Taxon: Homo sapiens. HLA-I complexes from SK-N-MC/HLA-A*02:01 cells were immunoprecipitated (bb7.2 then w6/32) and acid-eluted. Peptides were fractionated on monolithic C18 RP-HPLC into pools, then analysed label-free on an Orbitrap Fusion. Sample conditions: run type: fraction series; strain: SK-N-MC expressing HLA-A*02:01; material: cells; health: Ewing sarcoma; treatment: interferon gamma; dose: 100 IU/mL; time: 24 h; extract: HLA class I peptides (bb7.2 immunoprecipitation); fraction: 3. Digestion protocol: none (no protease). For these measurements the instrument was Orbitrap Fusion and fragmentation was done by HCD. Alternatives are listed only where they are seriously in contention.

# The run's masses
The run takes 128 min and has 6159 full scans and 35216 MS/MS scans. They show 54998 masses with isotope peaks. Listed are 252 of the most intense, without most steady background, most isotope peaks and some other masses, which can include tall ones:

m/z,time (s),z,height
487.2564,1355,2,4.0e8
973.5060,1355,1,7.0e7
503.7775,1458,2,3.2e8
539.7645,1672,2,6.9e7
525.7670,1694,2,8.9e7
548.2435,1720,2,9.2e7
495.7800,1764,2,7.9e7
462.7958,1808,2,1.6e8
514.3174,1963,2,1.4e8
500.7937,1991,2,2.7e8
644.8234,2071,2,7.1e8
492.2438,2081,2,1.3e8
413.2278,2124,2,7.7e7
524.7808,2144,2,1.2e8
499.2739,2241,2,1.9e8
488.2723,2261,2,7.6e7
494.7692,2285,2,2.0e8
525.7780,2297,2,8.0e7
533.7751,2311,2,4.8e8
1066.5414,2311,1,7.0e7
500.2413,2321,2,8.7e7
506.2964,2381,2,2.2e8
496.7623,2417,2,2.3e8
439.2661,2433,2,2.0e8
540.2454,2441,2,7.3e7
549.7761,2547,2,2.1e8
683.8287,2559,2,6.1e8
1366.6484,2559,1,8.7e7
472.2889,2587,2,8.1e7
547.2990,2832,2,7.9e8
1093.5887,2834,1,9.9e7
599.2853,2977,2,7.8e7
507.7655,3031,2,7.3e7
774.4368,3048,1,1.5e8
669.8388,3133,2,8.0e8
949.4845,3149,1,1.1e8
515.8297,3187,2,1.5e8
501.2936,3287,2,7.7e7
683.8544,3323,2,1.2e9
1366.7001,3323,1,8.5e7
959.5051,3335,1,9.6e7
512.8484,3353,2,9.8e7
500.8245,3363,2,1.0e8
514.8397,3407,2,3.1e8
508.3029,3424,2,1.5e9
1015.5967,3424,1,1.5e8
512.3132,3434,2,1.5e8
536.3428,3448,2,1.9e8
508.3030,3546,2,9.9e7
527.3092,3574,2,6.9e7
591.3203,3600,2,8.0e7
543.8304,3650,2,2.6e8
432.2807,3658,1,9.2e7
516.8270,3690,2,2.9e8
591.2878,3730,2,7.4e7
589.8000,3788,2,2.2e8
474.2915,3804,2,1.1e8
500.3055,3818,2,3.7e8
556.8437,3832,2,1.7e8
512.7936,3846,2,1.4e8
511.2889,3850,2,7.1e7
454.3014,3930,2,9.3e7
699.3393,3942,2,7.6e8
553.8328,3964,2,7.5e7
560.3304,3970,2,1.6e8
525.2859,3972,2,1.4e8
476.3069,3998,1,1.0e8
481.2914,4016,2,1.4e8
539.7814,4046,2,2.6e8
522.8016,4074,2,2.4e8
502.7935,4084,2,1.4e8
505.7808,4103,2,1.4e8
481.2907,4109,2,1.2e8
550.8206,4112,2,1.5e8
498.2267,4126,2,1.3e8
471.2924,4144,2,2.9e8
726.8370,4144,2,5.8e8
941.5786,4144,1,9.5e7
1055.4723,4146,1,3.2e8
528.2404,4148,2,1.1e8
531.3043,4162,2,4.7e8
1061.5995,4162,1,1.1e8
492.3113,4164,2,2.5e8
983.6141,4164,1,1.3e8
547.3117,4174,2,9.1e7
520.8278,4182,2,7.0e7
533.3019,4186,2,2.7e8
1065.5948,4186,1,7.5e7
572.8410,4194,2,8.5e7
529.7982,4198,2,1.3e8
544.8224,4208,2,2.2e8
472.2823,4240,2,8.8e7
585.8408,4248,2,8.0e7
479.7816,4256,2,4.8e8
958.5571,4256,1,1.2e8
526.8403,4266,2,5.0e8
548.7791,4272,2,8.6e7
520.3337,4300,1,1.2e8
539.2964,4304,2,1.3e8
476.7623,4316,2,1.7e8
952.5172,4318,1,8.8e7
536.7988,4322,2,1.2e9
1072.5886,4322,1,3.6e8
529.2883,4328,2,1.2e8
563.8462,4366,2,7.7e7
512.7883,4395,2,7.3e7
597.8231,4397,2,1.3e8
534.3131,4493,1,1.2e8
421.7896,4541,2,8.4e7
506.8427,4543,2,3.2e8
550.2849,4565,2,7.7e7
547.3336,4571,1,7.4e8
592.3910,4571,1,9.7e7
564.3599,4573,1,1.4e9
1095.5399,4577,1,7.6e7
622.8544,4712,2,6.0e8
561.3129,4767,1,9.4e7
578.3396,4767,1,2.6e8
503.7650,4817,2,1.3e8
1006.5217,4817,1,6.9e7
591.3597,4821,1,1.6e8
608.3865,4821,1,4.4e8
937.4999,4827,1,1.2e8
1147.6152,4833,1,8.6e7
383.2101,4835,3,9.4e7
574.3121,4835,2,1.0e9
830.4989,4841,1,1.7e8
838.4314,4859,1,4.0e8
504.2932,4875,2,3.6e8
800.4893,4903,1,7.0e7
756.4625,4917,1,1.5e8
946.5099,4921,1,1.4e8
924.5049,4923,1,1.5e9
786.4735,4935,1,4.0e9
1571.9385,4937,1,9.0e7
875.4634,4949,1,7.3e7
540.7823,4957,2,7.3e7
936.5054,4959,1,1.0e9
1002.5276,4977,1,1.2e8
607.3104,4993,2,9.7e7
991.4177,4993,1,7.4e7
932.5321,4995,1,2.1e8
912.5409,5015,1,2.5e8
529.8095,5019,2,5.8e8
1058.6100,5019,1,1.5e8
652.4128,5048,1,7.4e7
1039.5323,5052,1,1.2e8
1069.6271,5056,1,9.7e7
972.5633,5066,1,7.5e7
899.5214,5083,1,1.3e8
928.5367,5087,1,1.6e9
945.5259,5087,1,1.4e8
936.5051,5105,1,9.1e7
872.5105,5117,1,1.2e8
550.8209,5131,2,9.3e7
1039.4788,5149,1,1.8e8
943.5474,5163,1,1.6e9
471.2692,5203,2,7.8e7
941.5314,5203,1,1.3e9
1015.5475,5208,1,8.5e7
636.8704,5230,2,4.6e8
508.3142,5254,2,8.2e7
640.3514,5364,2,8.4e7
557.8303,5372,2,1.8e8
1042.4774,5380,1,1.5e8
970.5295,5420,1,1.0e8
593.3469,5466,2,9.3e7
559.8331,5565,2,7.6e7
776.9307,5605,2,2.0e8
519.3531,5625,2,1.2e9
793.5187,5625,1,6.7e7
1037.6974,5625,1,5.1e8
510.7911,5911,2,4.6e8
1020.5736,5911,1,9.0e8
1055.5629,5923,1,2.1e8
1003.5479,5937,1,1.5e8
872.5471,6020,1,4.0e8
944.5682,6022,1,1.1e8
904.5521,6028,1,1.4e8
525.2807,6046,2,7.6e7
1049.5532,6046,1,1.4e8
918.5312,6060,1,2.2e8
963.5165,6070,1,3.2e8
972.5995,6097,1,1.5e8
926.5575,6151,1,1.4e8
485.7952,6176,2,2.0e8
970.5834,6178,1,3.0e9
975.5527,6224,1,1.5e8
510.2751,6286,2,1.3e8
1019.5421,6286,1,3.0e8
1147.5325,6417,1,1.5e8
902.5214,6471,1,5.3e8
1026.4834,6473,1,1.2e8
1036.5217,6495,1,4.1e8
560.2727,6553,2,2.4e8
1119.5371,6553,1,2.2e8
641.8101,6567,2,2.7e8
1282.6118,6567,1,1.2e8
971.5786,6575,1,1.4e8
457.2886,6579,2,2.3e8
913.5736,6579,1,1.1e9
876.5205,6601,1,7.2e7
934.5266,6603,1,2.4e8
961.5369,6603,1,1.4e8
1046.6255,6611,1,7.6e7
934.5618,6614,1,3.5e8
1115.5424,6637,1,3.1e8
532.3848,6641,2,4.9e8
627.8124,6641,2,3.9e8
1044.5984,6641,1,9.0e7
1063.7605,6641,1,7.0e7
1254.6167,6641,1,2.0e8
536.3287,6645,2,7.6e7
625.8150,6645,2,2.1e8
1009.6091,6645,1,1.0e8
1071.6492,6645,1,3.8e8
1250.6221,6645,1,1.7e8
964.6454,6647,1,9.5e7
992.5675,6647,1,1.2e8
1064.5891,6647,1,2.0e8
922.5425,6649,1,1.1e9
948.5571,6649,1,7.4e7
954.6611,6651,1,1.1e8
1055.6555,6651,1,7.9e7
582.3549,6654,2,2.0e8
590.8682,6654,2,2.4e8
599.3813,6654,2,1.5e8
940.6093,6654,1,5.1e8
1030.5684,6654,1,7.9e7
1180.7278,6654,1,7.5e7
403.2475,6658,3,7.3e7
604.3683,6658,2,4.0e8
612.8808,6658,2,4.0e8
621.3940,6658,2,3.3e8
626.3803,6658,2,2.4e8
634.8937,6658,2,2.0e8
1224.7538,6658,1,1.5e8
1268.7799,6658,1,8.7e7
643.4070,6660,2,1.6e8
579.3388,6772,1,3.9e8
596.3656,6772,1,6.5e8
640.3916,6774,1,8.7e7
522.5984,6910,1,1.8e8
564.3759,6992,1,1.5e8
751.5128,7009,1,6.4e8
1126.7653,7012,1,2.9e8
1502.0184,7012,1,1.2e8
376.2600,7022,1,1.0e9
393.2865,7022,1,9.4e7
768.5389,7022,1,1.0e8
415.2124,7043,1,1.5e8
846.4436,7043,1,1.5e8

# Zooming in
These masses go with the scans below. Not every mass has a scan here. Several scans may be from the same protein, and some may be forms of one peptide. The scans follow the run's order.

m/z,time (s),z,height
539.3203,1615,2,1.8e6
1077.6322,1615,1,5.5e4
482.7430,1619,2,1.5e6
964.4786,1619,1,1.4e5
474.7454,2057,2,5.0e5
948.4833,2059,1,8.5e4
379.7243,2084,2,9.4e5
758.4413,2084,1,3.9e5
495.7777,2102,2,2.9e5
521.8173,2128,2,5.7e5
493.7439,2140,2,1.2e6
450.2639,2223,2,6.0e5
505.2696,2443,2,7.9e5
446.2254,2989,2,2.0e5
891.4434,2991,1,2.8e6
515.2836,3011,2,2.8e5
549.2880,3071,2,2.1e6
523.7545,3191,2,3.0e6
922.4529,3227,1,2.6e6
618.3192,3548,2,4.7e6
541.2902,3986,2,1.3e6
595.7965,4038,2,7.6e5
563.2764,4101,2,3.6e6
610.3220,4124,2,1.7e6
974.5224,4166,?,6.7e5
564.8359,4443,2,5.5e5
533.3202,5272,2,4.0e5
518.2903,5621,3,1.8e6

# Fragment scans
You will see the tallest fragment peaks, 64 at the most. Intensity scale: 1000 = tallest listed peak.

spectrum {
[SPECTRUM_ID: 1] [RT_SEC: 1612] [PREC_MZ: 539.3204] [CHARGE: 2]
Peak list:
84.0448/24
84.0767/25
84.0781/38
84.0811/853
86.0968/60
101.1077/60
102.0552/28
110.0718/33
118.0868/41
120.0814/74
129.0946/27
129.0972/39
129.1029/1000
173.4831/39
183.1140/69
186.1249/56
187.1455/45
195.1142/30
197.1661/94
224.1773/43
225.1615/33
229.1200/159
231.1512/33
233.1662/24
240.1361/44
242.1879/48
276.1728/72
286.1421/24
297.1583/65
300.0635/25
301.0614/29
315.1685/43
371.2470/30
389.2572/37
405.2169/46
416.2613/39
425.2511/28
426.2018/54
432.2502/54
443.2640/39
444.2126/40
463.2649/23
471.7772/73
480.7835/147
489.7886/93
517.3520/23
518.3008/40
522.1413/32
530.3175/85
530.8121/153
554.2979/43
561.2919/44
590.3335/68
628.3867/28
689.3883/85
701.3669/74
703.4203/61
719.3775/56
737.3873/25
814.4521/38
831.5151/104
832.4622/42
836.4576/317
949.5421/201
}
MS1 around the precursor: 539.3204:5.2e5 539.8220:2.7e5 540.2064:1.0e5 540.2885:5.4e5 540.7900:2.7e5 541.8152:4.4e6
Possible identities:
* KLFKEGKEV: 99%
Source protein: Nucleosome-remodeling factor subunit BPTF (BPTF, Q12830)
Annotated peaks: 118.0868 = y1, 432.2502 = y4, 561.2919 = y5, 689.3883 = y6, 836.4576 = y7, 949.5421 = y8, 242.1879 = b2, 389.2572 = b3, 517.3520 = b4, 703.4203 = b6, 831.5151 = b7, 416.2613 = b7²⁺, 480.7835 = b8²⁺, 229.1200 = y2-H2O, 224.1773 = b2-H2O, 225.1615 = b2-NH3, 371.2470 = b3-H2O, 628.3867 = b5-H2O, 471.7772 = b8-H2O²⁺, 101.1077 = a1, 530.3175 = parent-H2O²⁺, 530.8121 = parent-NH3²⁺, 297.1583 = int(KEG-H2O), 315.1685 = int(KEG), 405.2169 = int(FKE), 443.2640 = int(KEGK), 444.2126 = int(EGKE), 518.3008 = int(LFKE), 84.0448 = E-H2O immonium, 84.0811 = K-NH3 immonium, 86.0968 = L/I immonium, 102.0552 = E immonium, 120.0814 = F immonium

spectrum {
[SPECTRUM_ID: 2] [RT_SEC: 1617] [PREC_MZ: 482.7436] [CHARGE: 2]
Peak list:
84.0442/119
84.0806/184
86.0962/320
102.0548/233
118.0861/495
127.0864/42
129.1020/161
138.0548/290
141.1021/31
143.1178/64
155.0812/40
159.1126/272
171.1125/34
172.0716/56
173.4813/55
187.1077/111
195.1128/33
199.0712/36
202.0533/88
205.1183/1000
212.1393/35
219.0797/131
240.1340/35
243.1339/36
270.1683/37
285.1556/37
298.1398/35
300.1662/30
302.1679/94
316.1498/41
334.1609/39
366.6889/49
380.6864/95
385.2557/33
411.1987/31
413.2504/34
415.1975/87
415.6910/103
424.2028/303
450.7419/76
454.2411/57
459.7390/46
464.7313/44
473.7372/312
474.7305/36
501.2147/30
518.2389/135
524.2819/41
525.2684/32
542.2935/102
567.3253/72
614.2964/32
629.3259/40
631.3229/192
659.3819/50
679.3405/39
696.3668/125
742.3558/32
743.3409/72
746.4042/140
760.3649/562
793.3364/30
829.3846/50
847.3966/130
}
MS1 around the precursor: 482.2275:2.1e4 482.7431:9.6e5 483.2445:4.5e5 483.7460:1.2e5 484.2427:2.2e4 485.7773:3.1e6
Possible identities:
* AM(ox)KGNLESV: 99%
Source protein: Ankyrin repeat and SOCS box protein 8 (ASB8, Q9H765)
Annotated peaks: 118.0861 = y1, 205.1183 = y2, 334.1609 = y3, 746.4042 = y7, 219.0797 = b2, 518.2389 = b5, 631.3229 = b6, 760.3649 = b7, 380.6864 = b7²⁺, 847.3966 = b8, 424.2028 = b8²⁺, 187.1077 = y2-H2O, 316.1498 = y3-H2O, 155.0812 = b2-CH4SO, 454.2411 = b5-CH4SO, 501.2147 = b5-NH3, 567.3253 = b6-CH4SO, 614.2964 = b6-NH3, 696.3668 = b7-CH4SO, 742.3558 = b7-H2O, 743.3409 = b7-NH3, 829.3846 = b8-H2O, 415.1975 = b8-H2O²⁺, 415.6910 = b8-NH3²⁺, 450.7419 = parent-CH4SO²⁺, 473.7372 = parent-H2O²⁺, 172.0716 = int(GN), 243.1339 = int(LE), 285.1556 = int(GNL), 300.1662 = int(KGN), 413.2504 = int(KGNL), 84.0442 = E-H2O immonium, 84.0806 = K-NH3 immonium, 86.0962 = L/I immonium, 102.0548 = E immonium

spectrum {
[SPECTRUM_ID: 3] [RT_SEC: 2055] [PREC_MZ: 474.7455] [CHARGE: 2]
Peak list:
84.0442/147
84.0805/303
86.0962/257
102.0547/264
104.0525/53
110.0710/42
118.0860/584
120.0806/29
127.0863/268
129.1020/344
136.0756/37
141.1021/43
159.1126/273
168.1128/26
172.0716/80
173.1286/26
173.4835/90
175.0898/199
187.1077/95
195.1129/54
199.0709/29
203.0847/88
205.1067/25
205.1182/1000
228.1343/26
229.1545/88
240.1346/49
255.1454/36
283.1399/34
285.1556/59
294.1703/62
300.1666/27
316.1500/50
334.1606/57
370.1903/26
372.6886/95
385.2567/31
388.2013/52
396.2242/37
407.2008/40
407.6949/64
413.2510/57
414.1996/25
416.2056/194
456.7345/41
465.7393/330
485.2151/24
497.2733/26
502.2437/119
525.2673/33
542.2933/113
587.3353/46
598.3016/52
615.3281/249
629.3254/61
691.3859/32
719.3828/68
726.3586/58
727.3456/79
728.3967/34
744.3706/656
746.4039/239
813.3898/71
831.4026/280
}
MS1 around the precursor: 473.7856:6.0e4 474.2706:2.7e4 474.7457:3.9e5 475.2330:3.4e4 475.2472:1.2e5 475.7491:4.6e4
Relative to scan 2, the neutral mass is about 16.00 Da lighter. The peaks in common include scan 2's y1, y2, y3 and y7. Shifted by that mass, divided by the ion's charge: that scan's b2 to 203.0847, b5 to 502.2437, b6 to 615.3281, b7 to 744.3706, b7²⁺ to 372.6886.
Possible identities:
* AMKGNLESV: 99%
Source protein: Ankyrin repeat and SOCS box protein 8 (ASB8, Q9H765)
Annotated peaks: 118.0860 = y1, 205.1182 = y2, 334.1606 = y3, 746.4039 = y7, 203.0847 = b2, 388.2013 = b4, 502.2437 = b5, 615.3281 = b6, 744.3706 = b7, 372.6886 = b7²⁺, 831.4026 = b8, 416.2056 = b8²⁺, 187.1077 = y2-H2O, 316.1500 = y3-H2O, 728.3967 = y7-H2O, 370.1903 = b4-H2O, 485.2151 = b5-NH3, 598.3016 = b6-NH3, 726.3586 = b7-H2O, 727.3456 = b7-NH3, 813.3898 = b8-H2O, 407.2008 = b8-H2O²⁺, 407.6949 = b8-NH3²⁺, 175.0898 = a2, 587.3353 = a6, 465.7393 = parent-H2O²⁺, 172.0716 = int(GN), 228.1343 = int(NL), 285.1556 = int(GNL), 300.1666 = int(KGN), 413.2510 = int(KGNL), 414.1996 = int(GNLE), 84.0442 = E-H2O immonium, 84.0805 = K-NH3 immonium, 86.0962 = L/I immonium, 102.0547 = E immonium, 104.0525 = M immonium

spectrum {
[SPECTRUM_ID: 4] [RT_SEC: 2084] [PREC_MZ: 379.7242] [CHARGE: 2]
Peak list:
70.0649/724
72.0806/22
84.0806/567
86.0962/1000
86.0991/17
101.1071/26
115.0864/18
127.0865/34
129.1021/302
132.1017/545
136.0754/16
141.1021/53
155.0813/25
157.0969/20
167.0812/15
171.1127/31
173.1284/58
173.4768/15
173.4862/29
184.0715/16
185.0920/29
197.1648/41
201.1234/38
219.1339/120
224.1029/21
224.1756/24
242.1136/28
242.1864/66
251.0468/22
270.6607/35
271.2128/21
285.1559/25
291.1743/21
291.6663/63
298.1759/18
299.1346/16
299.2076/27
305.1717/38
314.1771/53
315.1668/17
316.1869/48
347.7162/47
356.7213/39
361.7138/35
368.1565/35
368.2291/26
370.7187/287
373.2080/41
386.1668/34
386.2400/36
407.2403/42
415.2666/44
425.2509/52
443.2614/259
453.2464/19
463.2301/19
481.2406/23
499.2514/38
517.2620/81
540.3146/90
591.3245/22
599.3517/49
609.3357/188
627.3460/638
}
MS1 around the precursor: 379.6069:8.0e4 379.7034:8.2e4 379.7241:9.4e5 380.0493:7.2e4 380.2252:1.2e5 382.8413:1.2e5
Possible identities:
* KLGSGPSI: 99%
Source protein: Securin (PTTG1, O95997) (or a close relative)
Annotated peaks: 132.1017 = y1, 219.1339 = y2, 316.1869 = y3, 373.2080 = y4, 517.2620 = y6, 242.1864 = b2, 299.2076 = b3, 386.2400 = b4, 443.2614 = b5, 540.3146 = b6, 270.6607 = b6²⁺, 627.3460 = b7, 314.1771 = b7²⁺, 201.1234 = y2-H2O, 298.1759 = y3-H2O, 499.2514 = y6-H2O, 224.1756 = b2-H2O, 368.2291 = b4-H2O, 425.2509 = b5-H2O, 609.3357 = b7-H2O, 305.1717 = b7-H2O²⁺, 101.1071 = a1, 271.2128 = a3, 415.2666 = a5, 599.3517 = a7, 370.7187 = parent-H2O²⁺, 127.0865 = int(GP-CO), 155.0813 = int(GP), 157.0969 = int(PS-CO), 167.0812 = int(PS-H2O), 171.1127 = int(LG), 185.0920 = int(PS), 224.1029 = int(SGP-H2O), 242.1136 = int(SGP), 299.1346 = int(GSGP), 315.1668 = int(LGSG), 70.0649 = P immonium, 84.0806 = K-NH3 immonium, 86.0962 = L/I immonium

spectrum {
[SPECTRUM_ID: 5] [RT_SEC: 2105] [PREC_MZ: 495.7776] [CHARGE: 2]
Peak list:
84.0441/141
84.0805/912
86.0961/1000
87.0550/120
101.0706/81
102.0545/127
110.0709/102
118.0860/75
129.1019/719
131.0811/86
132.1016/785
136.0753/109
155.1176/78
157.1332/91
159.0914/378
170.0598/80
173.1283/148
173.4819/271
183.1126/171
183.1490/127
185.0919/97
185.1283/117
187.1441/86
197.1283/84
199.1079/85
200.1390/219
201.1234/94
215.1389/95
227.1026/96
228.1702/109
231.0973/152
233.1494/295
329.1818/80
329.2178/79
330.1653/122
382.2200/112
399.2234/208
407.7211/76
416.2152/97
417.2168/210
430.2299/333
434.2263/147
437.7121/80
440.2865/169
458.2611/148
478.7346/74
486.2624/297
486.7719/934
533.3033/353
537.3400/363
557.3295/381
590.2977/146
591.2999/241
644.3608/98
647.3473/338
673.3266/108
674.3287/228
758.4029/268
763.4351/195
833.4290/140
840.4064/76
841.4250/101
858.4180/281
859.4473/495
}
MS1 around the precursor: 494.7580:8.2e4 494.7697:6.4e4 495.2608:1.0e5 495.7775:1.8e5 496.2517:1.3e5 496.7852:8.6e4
Possible identities:
* KVTEVSNTL: 99%
Source protein: EMILIN-3 (EMILIN3, Q9NT22)
Annotated peaks: 132.1016 = y1, 233.1494 = y2, 434.2263 = y4, 228.1702 = b2, 329.2178 = b3, 458.2611 = b4, 557.3295 = b5, 644.3608 = b6, 758.4029 = b7, 859.4473 = b8, 430.2299 = b8²⁺, 215.1389 = y2-H2O, 329.1818 = y3-H2O, 330.1653 = y3-NH3, 416.2152 = y4-H2O, 486.7719 = parent-H2O²⁺, 173.1283 = int(VT-CO), 183.1126 = int(VT-H2O), 201.1234 = int(VT), 231.0973 = int(TE), 84.0441 = E-H2O immonium, 84.0805 = K-NH3 immonium, 86.0961 = L/I immonium, 87.0550 = N immonium, 102.0545 = E immonium

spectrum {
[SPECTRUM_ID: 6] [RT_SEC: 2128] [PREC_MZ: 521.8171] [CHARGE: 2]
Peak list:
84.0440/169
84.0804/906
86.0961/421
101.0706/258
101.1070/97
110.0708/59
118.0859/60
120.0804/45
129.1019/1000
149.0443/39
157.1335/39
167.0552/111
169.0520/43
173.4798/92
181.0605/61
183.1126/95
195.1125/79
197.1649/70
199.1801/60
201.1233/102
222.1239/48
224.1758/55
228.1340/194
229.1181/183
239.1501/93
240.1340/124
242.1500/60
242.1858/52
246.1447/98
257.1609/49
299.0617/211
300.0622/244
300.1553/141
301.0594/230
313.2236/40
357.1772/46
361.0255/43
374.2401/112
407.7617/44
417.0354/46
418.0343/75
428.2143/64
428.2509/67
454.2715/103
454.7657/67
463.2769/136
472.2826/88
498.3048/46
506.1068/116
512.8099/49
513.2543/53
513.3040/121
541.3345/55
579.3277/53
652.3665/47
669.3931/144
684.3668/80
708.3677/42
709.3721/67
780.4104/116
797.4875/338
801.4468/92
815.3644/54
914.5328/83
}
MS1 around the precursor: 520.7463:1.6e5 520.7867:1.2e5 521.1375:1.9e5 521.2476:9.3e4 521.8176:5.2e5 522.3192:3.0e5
Possible identities:
* KLADLQKQV: 99%
Source protein: TNFAIP3-interacting protein 1 (TNIP1, Q15025)
Annotated peaks: 118.0859 = y1, 246.1447 = y2, 374.2401 = y3, 801.4468 = y7, 914.5328 = y8, 242.1858 = b2, 313.2236 = b3, 428.2509 = b4, 541.3345 = b5, 669.3931 = b6, 797.4875 = b7, 463.2769 = b8²⁺, 228.1340 = y2-H2O, 229.1181 = y2-NH3, 224.1758 = b2-H2O, 652.3665 = b6-NH3, 454.2715 = b8-H2O²⁺, 454.7657 = b8-NH3²⁺, 101.1070 = a1, 512.8099 = parent-H2O²⁺, 513.3040 = parent-NH3²⁺, 300.1553 = int(LAD), 357.1772 = int(DLQ), 428.2143 = int(ADLQ), 498.3048 = int(LQKQ), 84.0440 = Q-NH3 immonium, 84.0804 = K-NH3 immonium, 86.0961 = L/I immonium, 101.0706 = Q immonium

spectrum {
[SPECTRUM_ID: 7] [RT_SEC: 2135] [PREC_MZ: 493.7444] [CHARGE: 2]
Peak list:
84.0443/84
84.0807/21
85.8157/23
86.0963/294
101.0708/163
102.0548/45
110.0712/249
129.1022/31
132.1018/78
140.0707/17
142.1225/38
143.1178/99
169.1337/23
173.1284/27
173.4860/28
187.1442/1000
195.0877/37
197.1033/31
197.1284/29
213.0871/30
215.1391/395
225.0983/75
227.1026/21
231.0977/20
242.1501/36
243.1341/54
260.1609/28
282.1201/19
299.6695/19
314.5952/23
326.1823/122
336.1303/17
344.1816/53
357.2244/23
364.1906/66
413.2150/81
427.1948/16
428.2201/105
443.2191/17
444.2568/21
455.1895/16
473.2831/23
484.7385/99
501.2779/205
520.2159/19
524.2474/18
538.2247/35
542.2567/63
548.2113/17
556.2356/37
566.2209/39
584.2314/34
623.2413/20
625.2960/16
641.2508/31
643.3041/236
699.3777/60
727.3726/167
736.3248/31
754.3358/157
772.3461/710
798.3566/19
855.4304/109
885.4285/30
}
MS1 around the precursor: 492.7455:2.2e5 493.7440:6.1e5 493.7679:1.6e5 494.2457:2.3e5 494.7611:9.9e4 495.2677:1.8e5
Possible identities:
* TLETESHGL: 99%
Source protein: Signal-induced proliferation-associated 1-like protein 1 (SIPA1L1, O43166)
Annotated peaks: 132.1018 = y1, 326.1823 = y3, 413.2150 = y4, 542.2567 = y5, 643.3041 = y6, 772.3461 = y7, 885.4285 = y8, 443.2191 = y8²⁺, 215.1391 = b2, 344.1816 = b3, 798.3566 = b7, 524.2474 = y5-H2O, 625.2960 = y6-H2O, 754.3358 = y7-H2O, 197.1284 = b2-H2O, 187.1442 = a2, 484.7385 = parent-H2O²⁺, 195.0877 = int(HG), 197.1033 = int(SH-CO), 213.0871 = int(ET-H2O), 225.0983 = int(SH), 231.0977 = int(ET), 243.1341 = int(LE), 282.1201 = int(SHG), 455.1895 = int(TESH), 84.0443 = E-H2O immonium, 86.0963 = L/I immonium, 102.0548 = E immonium, 110.0712 = H immonium

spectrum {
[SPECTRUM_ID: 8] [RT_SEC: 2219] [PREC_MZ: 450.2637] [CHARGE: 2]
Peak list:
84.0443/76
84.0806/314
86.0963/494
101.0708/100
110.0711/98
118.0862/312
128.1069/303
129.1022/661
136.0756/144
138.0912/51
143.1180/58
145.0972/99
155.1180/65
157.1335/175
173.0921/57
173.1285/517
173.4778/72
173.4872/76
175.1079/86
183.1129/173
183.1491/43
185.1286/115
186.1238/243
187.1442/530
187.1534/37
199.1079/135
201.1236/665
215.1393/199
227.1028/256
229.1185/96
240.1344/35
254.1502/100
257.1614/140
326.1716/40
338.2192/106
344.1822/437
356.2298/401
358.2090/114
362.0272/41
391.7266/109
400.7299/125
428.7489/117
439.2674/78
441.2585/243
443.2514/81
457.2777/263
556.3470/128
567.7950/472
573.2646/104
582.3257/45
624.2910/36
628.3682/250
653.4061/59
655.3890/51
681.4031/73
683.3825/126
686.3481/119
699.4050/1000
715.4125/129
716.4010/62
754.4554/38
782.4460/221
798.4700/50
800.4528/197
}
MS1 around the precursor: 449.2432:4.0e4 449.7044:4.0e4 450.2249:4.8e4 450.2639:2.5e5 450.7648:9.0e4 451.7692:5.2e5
Possible identities:
* VTAGKVPEV: 99%
Source protein: TNFAIP3-interacting protein 1 (TNIP1, Q15025)
Annotated peaks: 118.0862 = y1, 344.1822 = y3, 443.2514 = y4, 628.3682 = y6, 699.4050 = y7, 800.4528 = y8, 400.7299 = y8²⁺, 201.1236 = b2, 457.2777 = b5, 556.3470 = b6, 653.4061 = b7, 782.4460 = b8, 391.7266 = b8²⁺, 229.1185 = y2-H2O, 326.1716 = y3-H2O, 183.1129 = b2-H2O, 254.1502 = b3-H2O, 439.2674 = b5-H2O, 173.1285 = a2, 441.2585 = parent-H2O²⁺, 145.0972 = int(TA-CO), 173.0921 = int(TA), 186.1238 = int(GK), 199.1079 = int(PE-CO), 227.1028 = int(PE), 257.1614 = int(AGK), 356.2298 = int(AGKV), 358.2090 = int(TAGK), 84.0443 = E-H2O immonium, 84.0806 = K-NH3 immonium

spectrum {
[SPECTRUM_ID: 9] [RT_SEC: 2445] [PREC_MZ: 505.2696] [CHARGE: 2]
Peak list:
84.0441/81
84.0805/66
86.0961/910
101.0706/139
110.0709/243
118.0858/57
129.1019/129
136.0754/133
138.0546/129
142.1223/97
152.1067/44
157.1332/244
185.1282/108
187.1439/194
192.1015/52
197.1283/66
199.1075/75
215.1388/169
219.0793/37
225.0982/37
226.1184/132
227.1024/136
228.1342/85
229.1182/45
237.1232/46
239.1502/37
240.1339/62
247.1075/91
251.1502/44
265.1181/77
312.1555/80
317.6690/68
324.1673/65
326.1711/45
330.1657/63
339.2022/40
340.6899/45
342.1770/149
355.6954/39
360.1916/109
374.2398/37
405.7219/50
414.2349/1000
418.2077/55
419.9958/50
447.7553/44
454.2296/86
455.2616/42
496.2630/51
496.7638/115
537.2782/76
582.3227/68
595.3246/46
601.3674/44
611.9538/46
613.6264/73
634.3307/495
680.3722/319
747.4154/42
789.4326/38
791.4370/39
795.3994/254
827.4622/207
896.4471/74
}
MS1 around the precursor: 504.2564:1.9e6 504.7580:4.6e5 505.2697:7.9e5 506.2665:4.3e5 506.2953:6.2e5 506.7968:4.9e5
Possible identities:
* LTDPQIHSV: 99%
Source protein: Alpha-protein kinase 1 (ALPK1, Q96QP1)
Annotated peaks: 118.0858 = y1, 342.1770 = y3, 455.2616 = y4, 228.1342 = y4²⁺, 680.3722 = y6, 340.6899 = y6²⁺, 795.3994 = y7, 896.4471 = y8, 215.1388 = b2, 330.1657 = b3, 324.1673 = y3-H2O, 197.1283 = b2-H2O, 312.1555 = b3-H2O, 187.1439 = a2, 496.2630 = parent-H2O²⁺, 339.2022 = int(PQI), 454.2296 = int(DPQI), 84.0441 = Q-NH3 immonium, 86.0961 = L/I immonium, 101.0706 = Q immonium, 110.0709 = H immonium

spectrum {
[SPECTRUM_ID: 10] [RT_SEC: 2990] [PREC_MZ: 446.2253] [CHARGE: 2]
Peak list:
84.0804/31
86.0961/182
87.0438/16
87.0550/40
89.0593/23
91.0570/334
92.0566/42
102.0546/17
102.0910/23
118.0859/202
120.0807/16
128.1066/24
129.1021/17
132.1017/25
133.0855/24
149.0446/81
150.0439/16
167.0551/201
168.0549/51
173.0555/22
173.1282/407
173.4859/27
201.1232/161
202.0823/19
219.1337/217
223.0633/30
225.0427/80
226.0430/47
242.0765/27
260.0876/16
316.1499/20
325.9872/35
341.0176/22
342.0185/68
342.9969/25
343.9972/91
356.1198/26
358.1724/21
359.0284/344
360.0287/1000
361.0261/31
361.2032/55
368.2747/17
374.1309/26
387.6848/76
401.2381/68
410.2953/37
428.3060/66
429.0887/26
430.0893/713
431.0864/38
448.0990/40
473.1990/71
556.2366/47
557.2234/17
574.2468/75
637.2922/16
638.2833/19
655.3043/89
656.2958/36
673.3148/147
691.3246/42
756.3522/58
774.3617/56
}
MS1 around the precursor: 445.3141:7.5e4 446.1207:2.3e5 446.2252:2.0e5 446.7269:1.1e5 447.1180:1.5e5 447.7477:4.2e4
Possible identities:
* SIDGSNVTV: 99%
Source protein: Transcriptional-regulating factor 1 (TRERF1, Q96PN7)
Annotated peaks: 118.0859 = y1, 219.1337 = y2, 691.3246 = y7, 201.1232 = b2, 316.1499 = b3, 574.2468 = b6, 673.3148 = b7, 774.3617 = b8, 556.2366 = b6-H2O, 557.2234 = b6-NH3, 655.3043 = b7-H2O, 756.3522 = b8-H2O, 173.1282 = a2, 242.0765 = int(DGS-H2O), 260.0876 = int(DGS), 358.1724 = int(GSNV), 374.1309 = int(DGSN), 86.0961 = L/I immonium, 87.0550 = N immonium

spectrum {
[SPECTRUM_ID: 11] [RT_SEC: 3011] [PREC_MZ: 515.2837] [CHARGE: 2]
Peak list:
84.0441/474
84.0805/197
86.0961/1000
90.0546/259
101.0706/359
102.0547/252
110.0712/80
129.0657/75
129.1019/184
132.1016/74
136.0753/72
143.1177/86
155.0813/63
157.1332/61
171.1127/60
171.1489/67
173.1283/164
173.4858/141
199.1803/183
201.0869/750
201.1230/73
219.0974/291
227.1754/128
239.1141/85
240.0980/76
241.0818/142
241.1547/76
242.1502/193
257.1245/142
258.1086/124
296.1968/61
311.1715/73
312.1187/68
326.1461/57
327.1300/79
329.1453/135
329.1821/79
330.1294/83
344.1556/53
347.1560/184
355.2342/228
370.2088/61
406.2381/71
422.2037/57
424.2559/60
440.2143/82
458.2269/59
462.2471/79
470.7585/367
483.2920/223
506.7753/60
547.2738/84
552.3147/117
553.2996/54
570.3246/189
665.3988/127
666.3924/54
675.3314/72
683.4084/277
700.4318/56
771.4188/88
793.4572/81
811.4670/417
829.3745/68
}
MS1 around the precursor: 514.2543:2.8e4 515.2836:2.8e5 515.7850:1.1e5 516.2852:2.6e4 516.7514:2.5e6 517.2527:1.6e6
Possible identities:
* ILQQSLQEA: 98%
Source protein: BRD4-interacting chromatin-remodeling complex-associated protein (BICRA, Q9NZM4)
Annotated peaks: 90.0546 = y1, 219.0974 = y2, 347.1560 = y3, 547.2738 = y5, 675.3314 = y6, 227.1754 = b2, 355.2342 = b3, 483.2920 = b4, 570.3246 = b5, 683.4084 = b6, 811.4670 = b7, 201.0869 = y2-H2O, 329.1453 = y3-H2O, 330.1294 = y3-NH3, 552.3147 = b5-H2O, 553.2996 = b5-NH3, 665.3988 = b6-H2O, 793.4572 = b7-H2O, 199.1803 = a2, 173.1283 = int(SL-CO), 201.1230 = int(SL), 240.0980 = int(QE-H2O), 242.1502 = int(LQ), 257.1245 = int(QQ), 258.1086 = int(QE), 311.1715 = int(QSL-H2O), 326.1461 = int(QQS-H2O), 329.1821 = int(QSL), 344.1556 = int(QQS), 370.2088 = int(LQQ), 458.2269 = int(SLQE), 84.0441 = E-H2O immonium, 86.0961 = L/I immonium, 101.0706 = Q immonium, 102.0547 = E immonium

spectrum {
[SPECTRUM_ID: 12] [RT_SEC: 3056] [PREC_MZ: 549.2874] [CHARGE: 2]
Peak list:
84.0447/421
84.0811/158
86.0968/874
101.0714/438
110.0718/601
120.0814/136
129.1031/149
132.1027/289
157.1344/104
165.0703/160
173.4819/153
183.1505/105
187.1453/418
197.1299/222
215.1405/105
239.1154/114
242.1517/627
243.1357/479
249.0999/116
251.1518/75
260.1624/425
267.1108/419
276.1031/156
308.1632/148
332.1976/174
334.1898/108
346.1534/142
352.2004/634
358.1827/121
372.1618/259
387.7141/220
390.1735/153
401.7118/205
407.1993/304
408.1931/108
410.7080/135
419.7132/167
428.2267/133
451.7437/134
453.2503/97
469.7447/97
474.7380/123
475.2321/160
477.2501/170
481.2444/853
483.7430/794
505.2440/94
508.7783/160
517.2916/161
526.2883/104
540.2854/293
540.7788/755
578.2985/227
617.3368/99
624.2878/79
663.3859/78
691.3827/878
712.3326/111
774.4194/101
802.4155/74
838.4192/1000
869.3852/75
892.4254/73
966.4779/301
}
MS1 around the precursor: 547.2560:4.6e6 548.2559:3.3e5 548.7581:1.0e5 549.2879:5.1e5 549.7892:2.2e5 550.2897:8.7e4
Possible identities:
* TLHEPIM(ox)QL: 99%
Source protein: GTPase-activating protein and VPS9 domain-containing protein 1 (GAPVD1, Q14C86)
Annotated peaks: 132.1027 = y1, 260.1624 = y2, 407.1993 = y3, 617.3368 = y5, 215.1405 = b2, 352.2004 = b3, 481.2444 = b4, 578.2985 = b5, 691.3827 = b6, 838.4192 = b7, 419.7132 = b7²⁺, 966.4779 = b8, 483.7430 = b8²⁺, 242.1517 = y2-H2O, 243.1357 = y2-NH3, 390.1735 = y3-NH3, 197.1299 = b2-H2O, 334.1898 = b3-H2O, 774.4194 = b7-CH4SO, 410.7080 = b7-H2O²⁺, 474.7380 = b8-H2O²⁺, 475.2321 = b8-NH3²⁺, 187.1453 = a2, 453.2503 = a4, 663.3859 = a6, 517.2916 = parent-CH4SO²⁺, 540.2854 = parent-H2O²⁺, 540.7788 = parent-NH3²⁺, 239.1154 = int(HE-CO), 249.0999 = int(HE-H2O), 251.1518 = int(LH), 267.1108 = int(HE), 276.1031 = int(M(ox)Q), 358.1827 = int(PIM(ox)), 477.2501 = int(LHEP), 84.0447 = E-H2O immonium, 86.0968 = L/I immonium, 101.0714 = Q immonium, 110.0718 = H immonium

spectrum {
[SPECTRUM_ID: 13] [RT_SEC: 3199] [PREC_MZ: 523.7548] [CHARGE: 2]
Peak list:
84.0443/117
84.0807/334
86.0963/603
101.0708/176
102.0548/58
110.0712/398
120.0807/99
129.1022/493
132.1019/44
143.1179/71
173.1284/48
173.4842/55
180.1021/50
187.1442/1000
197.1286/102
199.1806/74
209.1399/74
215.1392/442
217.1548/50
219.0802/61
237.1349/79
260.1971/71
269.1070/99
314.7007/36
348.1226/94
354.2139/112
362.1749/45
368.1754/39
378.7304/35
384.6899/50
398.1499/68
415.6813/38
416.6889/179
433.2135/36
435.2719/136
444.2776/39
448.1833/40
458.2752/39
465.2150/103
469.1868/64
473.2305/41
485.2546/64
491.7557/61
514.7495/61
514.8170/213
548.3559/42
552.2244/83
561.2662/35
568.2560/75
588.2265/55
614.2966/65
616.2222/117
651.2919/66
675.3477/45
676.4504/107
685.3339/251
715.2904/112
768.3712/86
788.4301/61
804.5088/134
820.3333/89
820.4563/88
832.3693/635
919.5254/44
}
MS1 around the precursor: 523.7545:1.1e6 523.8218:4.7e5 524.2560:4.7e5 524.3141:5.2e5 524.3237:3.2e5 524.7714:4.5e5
Possible identities:
* TLM(ox)AEMHVV: 99%
Source protein: Nucleosome-remodeling factor subunit BPTF (BPTF, Q12830)
Annotated peaks: 217.1548 = y2, 354.2139 = y3, 485.2546 = y4, 614.2966 = y5, 685.3339 = y6, 832.3693 = y7, 416.6889 = y7²⁺, 473.2305 = y8²⁺, 215.1392 = b2, 362.1749 = b3, 433.2135 = b4, 415.6813 = b7²⁺, 465.2150 = b8²⁺, 768.3712 = y7-CH4SO, 384.6899 = y7-CH4SO²⁺, 197.1286 = b2-H2O, 187.1442 = a2, 491.7557 = parent-CH4SO²⁺, 514.7495 = parent-H2O²⁺, 209.1399 = int(HV-CO), 219.0802 = int(M(ox)A), 237.1349 = int(HV), 269.1070 = int(MH), 348.1226 = int(M(ox)AE), 368.1754 = int(MHV), 398.1499 = int(EMH), 469.1868 = int(AEMH), 84.0443 = E-H2O immonium, 86.0963 = L/I immonium, 102.0548 = E immonium, 110.0712 = H immonium

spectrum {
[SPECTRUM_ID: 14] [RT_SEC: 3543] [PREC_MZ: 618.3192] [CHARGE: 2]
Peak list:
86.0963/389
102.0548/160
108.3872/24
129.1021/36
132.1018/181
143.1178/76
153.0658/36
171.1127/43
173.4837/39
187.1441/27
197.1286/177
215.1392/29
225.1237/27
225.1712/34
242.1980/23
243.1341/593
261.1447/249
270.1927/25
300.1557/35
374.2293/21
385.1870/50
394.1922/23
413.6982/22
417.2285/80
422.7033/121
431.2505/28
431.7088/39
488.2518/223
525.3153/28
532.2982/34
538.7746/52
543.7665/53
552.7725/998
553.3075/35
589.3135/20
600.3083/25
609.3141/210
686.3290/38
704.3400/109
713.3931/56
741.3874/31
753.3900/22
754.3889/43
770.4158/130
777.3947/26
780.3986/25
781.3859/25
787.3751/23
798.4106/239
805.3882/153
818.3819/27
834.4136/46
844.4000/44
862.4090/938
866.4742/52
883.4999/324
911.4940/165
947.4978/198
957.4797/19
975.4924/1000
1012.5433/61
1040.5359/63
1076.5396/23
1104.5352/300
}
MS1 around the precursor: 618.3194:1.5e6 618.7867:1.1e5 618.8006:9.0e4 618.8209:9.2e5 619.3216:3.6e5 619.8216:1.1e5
Possible identities:
* RLM(ox)AESTGLEL: 99%
Source protein: TAF6-like RNA polymerase II p300/CBP-associated factor-associated factor 65 kDa subunit 6L (TAF6L, Q9Y6J9)
Annotated peaks: 132.1018 = y1, 261.1447 = y2, 374.2293 = y3, 431.2505 = y4, 532.2982 = y5, 270.1927 = b2, 417.2285 = b3, 704.3400 = b6, 805.3882 = b7, 862.4090 = b8, 431.7088 = b8²⁺, 975.4924 = b9, 488.2518 = b9²⁺, 1104.5352 = b10, 552.7725 = b10²⁺, 243.1341 = y2-H2O, 553.3075 = b5-CH4SO, 300.1557 = b5-H2O²⁺, 686.3290 = b6-H2O, 741.3874 = b7-CH4SO, 787.3751 = b7-H2O, 394.1922 = b7-H2O²⁺, 798.4106 = b8-CH4SO, 844.4000 = b8-H2O, 422.7033 = b8-H2O²⁺, 911.4940 = b9-CH4SO, 957.4797 = b9-H2O, 1040.5359 = b10-CH4SO, 543.7665 = b10-H2O²⁺, 242.1980 = a2, 777.3947 = a7, 834.4136 = a8, 947.4978 = a9, 1076.5396 = a10, 609.3141 = parent-H2O²⁺, 143.1178 = int(GL-CO), 171.1127 = int(GL), 86.0963 = L/I immonium, 102.0548 = E immonium

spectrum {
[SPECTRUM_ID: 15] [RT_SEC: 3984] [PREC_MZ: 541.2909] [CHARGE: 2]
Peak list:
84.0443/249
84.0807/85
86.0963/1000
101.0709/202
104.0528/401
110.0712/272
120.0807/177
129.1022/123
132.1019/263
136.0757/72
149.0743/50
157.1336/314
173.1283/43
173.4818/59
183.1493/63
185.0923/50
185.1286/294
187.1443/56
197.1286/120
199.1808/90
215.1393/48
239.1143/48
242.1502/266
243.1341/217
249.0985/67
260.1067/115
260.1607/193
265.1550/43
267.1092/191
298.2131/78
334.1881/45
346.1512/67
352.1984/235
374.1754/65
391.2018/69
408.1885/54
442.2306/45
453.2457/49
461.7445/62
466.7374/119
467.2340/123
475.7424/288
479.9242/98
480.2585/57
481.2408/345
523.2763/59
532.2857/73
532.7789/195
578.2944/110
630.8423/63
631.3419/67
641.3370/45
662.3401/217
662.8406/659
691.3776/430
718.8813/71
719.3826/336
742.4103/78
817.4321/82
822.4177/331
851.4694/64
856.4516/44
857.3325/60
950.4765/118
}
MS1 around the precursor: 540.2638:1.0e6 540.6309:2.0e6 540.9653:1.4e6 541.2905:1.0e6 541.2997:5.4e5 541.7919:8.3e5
Against scan 12, this peptide measures about 15.99 Da lighter. The peaks in common include that scan's b2, b3, b4, b5, b6, y1 and y2. Moved by the same mass, divided by the ion's charge: scan 12's b7 to 822.4177, b8 to 950.4765, b8²⁺ to 475.7424, y3 to 391.2018.
Possible identities:
* TLHEPIMQL: 99%
Source protein: GTPase-activating protein and VPS9 domain-containing protein 1 (GAPVD1, Q14C86)
Annotated peaks: 132.1019 = y1, 260.1607 = y2, 391.2018 = y3, 215.1393 = b2, 352.1984 = b3, 481.2408 = b4, 578.2944 = b5, 691.3776 = b6, 822.4177 = b7, 950.4765 = b8, 475.7424 = b8²⁺, 242.1502 = y2-H2O, 243.1341 = y2-NH3, 374.1754 = y3-NH3, 197.1286 = b2-H2O, 334.1881 = b3-H2O, 466.7374 = b8-H2O²⁺, 467.2340 = b8-NH3²⁺, 187.1443 = a2, 453.2457 = a4, 532.2857 = parent-H2O²⁺, 532.7789 = parent-NH3²⁺, 239.1143 = int(HE-CO), 249.0985 = int(HE-H2O), 260.1067 = int(MQ), 267.1092 = int(HE), 84.0443 = E-H2O immonium, 86.0963 = L/I immonium, 101.0709 = Q immonium, 104.0528 = M immonium, 110.0712 = H immonium

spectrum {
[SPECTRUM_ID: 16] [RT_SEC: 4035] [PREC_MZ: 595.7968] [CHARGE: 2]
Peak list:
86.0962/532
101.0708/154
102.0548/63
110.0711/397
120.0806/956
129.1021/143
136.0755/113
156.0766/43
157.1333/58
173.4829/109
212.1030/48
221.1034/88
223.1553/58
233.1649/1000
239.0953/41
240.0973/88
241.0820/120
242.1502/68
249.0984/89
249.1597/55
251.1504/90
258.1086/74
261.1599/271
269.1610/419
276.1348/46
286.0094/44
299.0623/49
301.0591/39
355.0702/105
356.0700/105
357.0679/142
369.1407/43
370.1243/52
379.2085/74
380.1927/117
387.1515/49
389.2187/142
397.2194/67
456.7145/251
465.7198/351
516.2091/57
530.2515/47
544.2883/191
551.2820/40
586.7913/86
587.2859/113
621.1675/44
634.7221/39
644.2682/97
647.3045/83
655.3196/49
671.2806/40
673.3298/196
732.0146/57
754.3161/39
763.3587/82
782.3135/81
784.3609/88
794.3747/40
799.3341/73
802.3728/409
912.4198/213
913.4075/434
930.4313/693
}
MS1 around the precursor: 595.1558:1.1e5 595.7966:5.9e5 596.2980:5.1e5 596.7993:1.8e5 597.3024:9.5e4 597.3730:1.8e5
Possible identities:
* FIQEEFQHL: 99%
Source protein: Tafazzin (TAFAZZIN, Q16635)
Annotated peaks: 269.1610 = y2, 397.2194 = y3, 544.2883 = y4, 673.3298 = y5, 802.3728 = y6, 930.4313 = y7, 465.7198 = y7²⁺, 261.1599 = b2, 389.2187 = b3, 647.3045 = b5, 794.3747 = b6, 530.2515 = b8²⁺, 251.1504 = y2-H2O, 379.2085 = y3-H2O, 380.1927 = y3-NH3, 655.3196 = y5-H2O, 784.3609 = y6-H2O, 912.4198 = y7-H2O, 913.4075 = y7-NH3, 456.7145 = y7-H2O²⁺, 233.1649 = a2, 586.7913 = parent-H2O²⁺, 587.2859 = parent-NH3²⁺, 240.0973 = int(QE-H2O), 242.1502 = int(IQ), 258.1086 = int(QE), 276.1348 = int(FQ), 369.1407 = int(QEE-H2O), 387.1515 = int(QEE), 86.0962 = L/I immonium, 101.0708 = Q immonium, 102.0548 = E immonium, 110.0711 = H immonium, 120.0806 = F immonium

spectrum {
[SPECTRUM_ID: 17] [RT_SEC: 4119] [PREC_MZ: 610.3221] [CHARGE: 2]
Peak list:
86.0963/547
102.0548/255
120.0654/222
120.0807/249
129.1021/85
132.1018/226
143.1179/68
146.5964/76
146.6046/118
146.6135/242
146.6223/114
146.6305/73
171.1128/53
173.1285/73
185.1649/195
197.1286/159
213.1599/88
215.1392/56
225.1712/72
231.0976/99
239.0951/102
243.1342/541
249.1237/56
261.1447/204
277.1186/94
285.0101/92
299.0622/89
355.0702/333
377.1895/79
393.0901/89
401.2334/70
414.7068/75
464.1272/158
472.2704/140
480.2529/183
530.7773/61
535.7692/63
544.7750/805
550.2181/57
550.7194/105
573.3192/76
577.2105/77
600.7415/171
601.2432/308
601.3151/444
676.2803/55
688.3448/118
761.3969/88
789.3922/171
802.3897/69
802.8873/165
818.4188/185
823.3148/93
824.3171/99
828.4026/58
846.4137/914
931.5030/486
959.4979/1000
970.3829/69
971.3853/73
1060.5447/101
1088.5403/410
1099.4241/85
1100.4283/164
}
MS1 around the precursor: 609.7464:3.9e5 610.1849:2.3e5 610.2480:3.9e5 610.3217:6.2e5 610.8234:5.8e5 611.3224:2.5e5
Compared with scan 14, the neutral mass is about 15.99 Da lighter. The peaks in common include that scan's y1 and y2. Moved by the same mass: that scan's b3 to 401.2334, b6 to 688.3448, b7 to 789.3922, b8 to 846.4137, b9 to 959.4979.
Possible identities:
* RLMAESTGLEL: 99%
Source protein: TAF6-like RNA polymerase II p300/CBP-associated factor-associated factor 65 kDa subunit 6L (TAF6L, Q9Y6J9)
Annotated peaks: 132.1018 = y1, 261.1447 = y2, 401.2334 = b3, 472.2704 = b4, 601.3151 = b5, 688.3448 = b6, 789.3922 = b7, 846.4137 = b8, 959.4979 = b9, 480.2529 = b9²⁺, 1088.5403 = b10, 544.7750 = b10²⁺, 243.1342 = y2-H2O, 828.4026 = b8-H2O, 414.7068 = b8-H2O²⁺, 535.7692 = b10-H2O²⁺, 573.3192 = a5, 761.3969 = a7, 818.4188 = a8, 931.5030 = a9, 1060.5447 = a10, 143.1179 = int(GL-CO), 171.1128 = int(GL), 86.0963 = L/I immonium, 102.0548 = E immonium

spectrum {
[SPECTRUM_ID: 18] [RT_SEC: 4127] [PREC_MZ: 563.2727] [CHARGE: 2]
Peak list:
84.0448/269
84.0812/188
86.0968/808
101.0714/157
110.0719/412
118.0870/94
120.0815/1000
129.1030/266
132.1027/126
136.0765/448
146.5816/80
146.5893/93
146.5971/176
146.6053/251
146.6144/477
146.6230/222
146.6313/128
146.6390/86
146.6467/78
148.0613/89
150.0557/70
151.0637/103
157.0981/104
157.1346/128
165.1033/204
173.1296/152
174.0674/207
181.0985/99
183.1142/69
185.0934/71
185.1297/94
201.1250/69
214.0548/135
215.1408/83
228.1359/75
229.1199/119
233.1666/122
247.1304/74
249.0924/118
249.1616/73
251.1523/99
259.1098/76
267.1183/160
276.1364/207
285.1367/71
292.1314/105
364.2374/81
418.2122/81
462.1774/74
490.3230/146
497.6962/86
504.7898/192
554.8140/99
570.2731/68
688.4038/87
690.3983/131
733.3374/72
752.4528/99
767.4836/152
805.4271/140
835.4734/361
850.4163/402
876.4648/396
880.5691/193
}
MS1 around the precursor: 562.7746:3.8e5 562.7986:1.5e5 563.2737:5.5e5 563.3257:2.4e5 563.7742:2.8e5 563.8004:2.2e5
Possible identities:
* FQGVEFHYV: 80%
Source protein: Delta(14)-sterol reductase LBR (LBR, Q14739), if the peptide is right
Annotated peaks: 118.0870 = y1, 418.2122 = y3, 850.4163 = y7, 276.1364 = b2, 259.1098 = b2-NH3, 84.0448 = E-H2O immonium, 101.0714 = Q immonium, 110.0719 = H immonium, 120.0815 = F immonium, 136.0765 = Y immonium

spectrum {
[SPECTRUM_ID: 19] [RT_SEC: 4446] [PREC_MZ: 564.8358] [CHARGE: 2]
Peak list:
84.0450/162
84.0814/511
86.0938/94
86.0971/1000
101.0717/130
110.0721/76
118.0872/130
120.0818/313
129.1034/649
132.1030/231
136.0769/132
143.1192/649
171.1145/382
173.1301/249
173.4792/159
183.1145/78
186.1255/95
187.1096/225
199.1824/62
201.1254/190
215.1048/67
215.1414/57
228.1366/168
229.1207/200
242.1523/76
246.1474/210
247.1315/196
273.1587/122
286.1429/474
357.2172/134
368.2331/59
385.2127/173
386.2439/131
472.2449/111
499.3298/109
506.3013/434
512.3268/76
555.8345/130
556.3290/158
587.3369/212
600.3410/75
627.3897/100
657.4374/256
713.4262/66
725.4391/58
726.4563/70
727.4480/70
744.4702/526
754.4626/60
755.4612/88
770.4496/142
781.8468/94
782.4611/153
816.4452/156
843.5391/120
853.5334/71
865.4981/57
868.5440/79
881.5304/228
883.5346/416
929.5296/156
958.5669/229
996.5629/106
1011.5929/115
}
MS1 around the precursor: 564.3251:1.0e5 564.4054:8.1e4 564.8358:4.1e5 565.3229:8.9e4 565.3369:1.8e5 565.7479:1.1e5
Possible identities:
* GLDVSGKLLQV: 99%
Source protein: Alpha-protein kinase 1 (ALPK1, Q96QP1)
Annotated peaks: 118.0872 = y1, 246.1474 = y2, 657.4374 = y6, 744.4702 = y7, 843.5391 = y8, 958.5669 = y9, 171.1145 = b2, 286.1429 = b3, 385.2127 = b4, 472.2449 = b5, 770.4496 = b8, 883.5346 = b9, 1011.5929 = b10, 506.3013 = b10²⁺, 228.1366 = y2-H2O, 229.1207 = y2-NH3, 726.4563 = y7-H2O, 727.4480 = y7-NH3, 143.1192 = a2, 357.2172 = a4, 555.8345 = parent-H2O²⁺, 556.3290 = parent-NH3²⁺, 186.1255 = int(GK), 187.1096 = int(VS), 215.1048 = int(DV), 242.1523 = int(LQ), 273.1587 = int(SGK), 386.2439 = int(SGKL), 84.0450 = Q-NH3 immonium, 84.0814 = K-NH3 immonium, 86.0971 = L/I immonium, 101.0717 = Q immonium
Probably mixed in: RLIEVNGVDL (2+, m/z 564.33): 132.1030 = y1, 247.1315 = y2, 512.3268 = b4, 725.4391 = b6, 782.4611 = b7, 881.5304 = b8, 996.5629 = b9

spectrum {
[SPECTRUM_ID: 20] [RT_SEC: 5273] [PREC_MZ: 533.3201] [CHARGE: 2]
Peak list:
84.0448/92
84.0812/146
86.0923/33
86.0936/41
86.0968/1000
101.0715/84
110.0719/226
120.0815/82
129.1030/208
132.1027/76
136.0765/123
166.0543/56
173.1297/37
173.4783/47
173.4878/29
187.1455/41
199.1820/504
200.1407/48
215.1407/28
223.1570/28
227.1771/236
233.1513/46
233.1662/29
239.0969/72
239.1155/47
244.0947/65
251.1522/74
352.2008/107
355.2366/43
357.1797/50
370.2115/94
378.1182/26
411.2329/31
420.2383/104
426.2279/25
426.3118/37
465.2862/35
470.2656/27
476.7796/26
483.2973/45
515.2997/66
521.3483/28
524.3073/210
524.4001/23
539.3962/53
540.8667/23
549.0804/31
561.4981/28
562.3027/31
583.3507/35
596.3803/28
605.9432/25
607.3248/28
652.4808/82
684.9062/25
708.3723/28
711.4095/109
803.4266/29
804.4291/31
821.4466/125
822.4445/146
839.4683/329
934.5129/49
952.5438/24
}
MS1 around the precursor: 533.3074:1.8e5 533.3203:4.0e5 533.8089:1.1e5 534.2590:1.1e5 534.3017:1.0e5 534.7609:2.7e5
Possible identities:
* LIQDILHTL: 99%
Source protein: Unconventional myosin-XIX (MYO19, Q96H55)
Annotated peaks: 132.1027 = y1, 233.1513 = y2, 370.2115 = y3, 483.2973 = y4, 596.3803 = y5, 711.4095 = y6, 839.4683 = y7, 420.2383 = y7²⁺, 476.7796 = y8²⁺, 227.1771 = b2, 355.2366 = b3, 470.2656 = b4, 583.3507 = b5, 215.1407 = y2-H2O, 352.2008 = y3-H2O, 465.2862 = y4-H2O, 822.4445 = y7-NH3, 411.2329 = y7-H2O²⁺, 199.1820 = a2, 223.1570 = int(LH-CO), 239.1155 = int(HT), 244.0947 = int(QD), 251.1522 = int(LH), 357.1797 = int(IQD), 84.0448 = Q-NH3 immonium, 86.0968 = L/I immonium, 101.0715 = Q immonium, 110.0719 = H immonium

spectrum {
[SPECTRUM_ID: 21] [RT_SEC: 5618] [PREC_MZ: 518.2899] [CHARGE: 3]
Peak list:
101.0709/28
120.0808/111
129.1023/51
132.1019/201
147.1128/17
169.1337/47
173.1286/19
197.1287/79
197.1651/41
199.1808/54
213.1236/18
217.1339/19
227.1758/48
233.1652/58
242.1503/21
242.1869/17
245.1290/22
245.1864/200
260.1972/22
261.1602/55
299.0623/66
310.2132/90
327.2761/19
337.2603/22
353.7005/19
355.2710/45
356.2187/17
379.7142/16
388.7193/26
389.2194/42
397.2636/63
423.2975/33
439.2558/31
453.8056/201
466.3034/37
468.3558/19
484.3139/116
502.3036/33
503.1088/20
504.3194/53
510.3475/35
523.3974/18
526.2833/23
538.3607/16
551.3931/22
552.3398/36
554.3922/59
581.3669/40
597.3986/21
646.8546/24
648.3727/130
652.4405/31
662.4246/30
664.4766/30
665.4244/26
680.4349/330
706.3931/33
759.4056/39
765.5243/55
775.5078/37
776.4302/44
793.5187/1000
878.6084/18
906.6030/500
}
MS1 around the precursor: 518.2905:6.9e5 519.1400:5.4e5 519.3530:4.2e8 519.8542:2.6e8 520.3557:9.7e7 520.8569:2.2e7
Possible identities: unidentified

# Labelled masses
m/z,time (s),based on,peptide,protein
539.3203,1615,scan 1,KLFKEGKEV,BPTF
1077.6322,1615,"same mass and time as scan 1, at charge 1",KLFKEGKEV,BPTF
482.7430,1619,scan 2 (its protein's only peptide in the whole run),AM(ox)KGNLESV,ASB8 (rests on one peptide)
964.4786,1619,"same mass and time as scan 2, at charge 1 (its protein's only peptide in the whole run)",AM(ox)KGNLESV,ASB8 (rests on one peptide)
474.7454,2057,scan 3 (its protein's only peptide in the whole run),AMKGNLESV,ASB8 (rests on one peptide)
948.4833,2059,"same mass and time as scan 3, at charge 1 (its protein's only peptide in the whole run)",AMKGNLESV,ASB8 (rests on one peptide)
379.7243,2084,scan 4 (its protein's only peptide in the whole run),KLGSGPSI,PTTG1 (or a close relative) (rests on one peptide)
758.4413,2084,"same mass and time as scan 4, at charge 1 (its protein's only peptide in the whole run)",KLGSGPSI,PTTG1 (or a close relative) (rests on one peptide)
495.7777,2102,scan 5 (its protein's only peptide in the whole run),KVTEVSNTL,EMILIN3 (rests on one peptide)
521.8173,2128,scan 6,KLADLQKQV,TNIP1
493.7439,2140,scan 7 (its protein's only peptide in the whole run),TLETESHGL,SIPA1L1 (rests on one peptide)
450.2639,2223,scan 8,VTAGKVPEV,TNIP1
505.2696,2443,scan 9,LTDPQIHSV,ALPK1
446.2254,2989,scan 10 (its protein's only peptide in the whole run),SIDGSNVTV,TRERF1 (rests on one peptide)
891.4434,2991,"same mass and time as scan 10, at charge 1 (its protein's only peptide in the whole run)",SIDGSNVTV,TRERF1 (rests on one peptide)
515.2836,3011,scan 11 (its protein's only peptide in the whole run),ILQQSLQEA,BICRA (rests on one peptide)
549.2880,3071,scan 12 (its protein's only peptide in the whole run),TLHEPIM(ox)QL,GAPVD1 (rests on one peptide)
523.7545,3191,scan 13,TLM(ox)AEMHVV,BPTF
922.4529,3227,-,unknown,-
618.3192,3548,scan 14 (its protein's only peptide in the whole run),RLM(ox)AESTGLEL,TAF6L (rests on one peptide)
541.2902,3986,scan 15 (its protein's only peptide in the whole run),TLHEPIMQL,GAPVD1 (rests on one peptide)
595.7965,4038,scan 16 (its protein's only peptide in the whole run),FIQEEFQHL,TAFAZZIN (rests on one peptide)
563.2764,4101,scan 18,FQGVEFHYV (uncertain),"LBR, if the peptide is right"
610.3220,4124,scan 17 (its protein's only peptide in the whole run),RLMAESTGLEL,TAF6L (rests on one peptide)
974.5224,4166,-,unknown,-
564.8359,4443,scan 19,GLDVSGKLLQV,ALPK1
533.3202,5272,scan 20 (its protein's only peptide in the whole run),LIQDILHTL,MYO19 (rests on one peptide)
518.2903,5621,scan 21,unknown,-

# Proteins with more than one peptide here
- Scans 1 and 13: 2 peptides of Nucleosome-remodeling factor subunit BPTF (BPTF, Q12830). These scans cover residues 281-289 and 804-812 of its 3046 residues.
- Scans 6 and 8: 2 peptides of TNFAIP3-interacting protein 1 (TNIP1, Q15025). These scans cover residues 285-293 and 341-349 of its 636 residues.
- Scans 9 and 19: 2 peptides of Alpha-protein kinase 1 (ALPK1, Q96QP1). These scans cover residues 120-130 and 1192-1200 of its 1244 residues.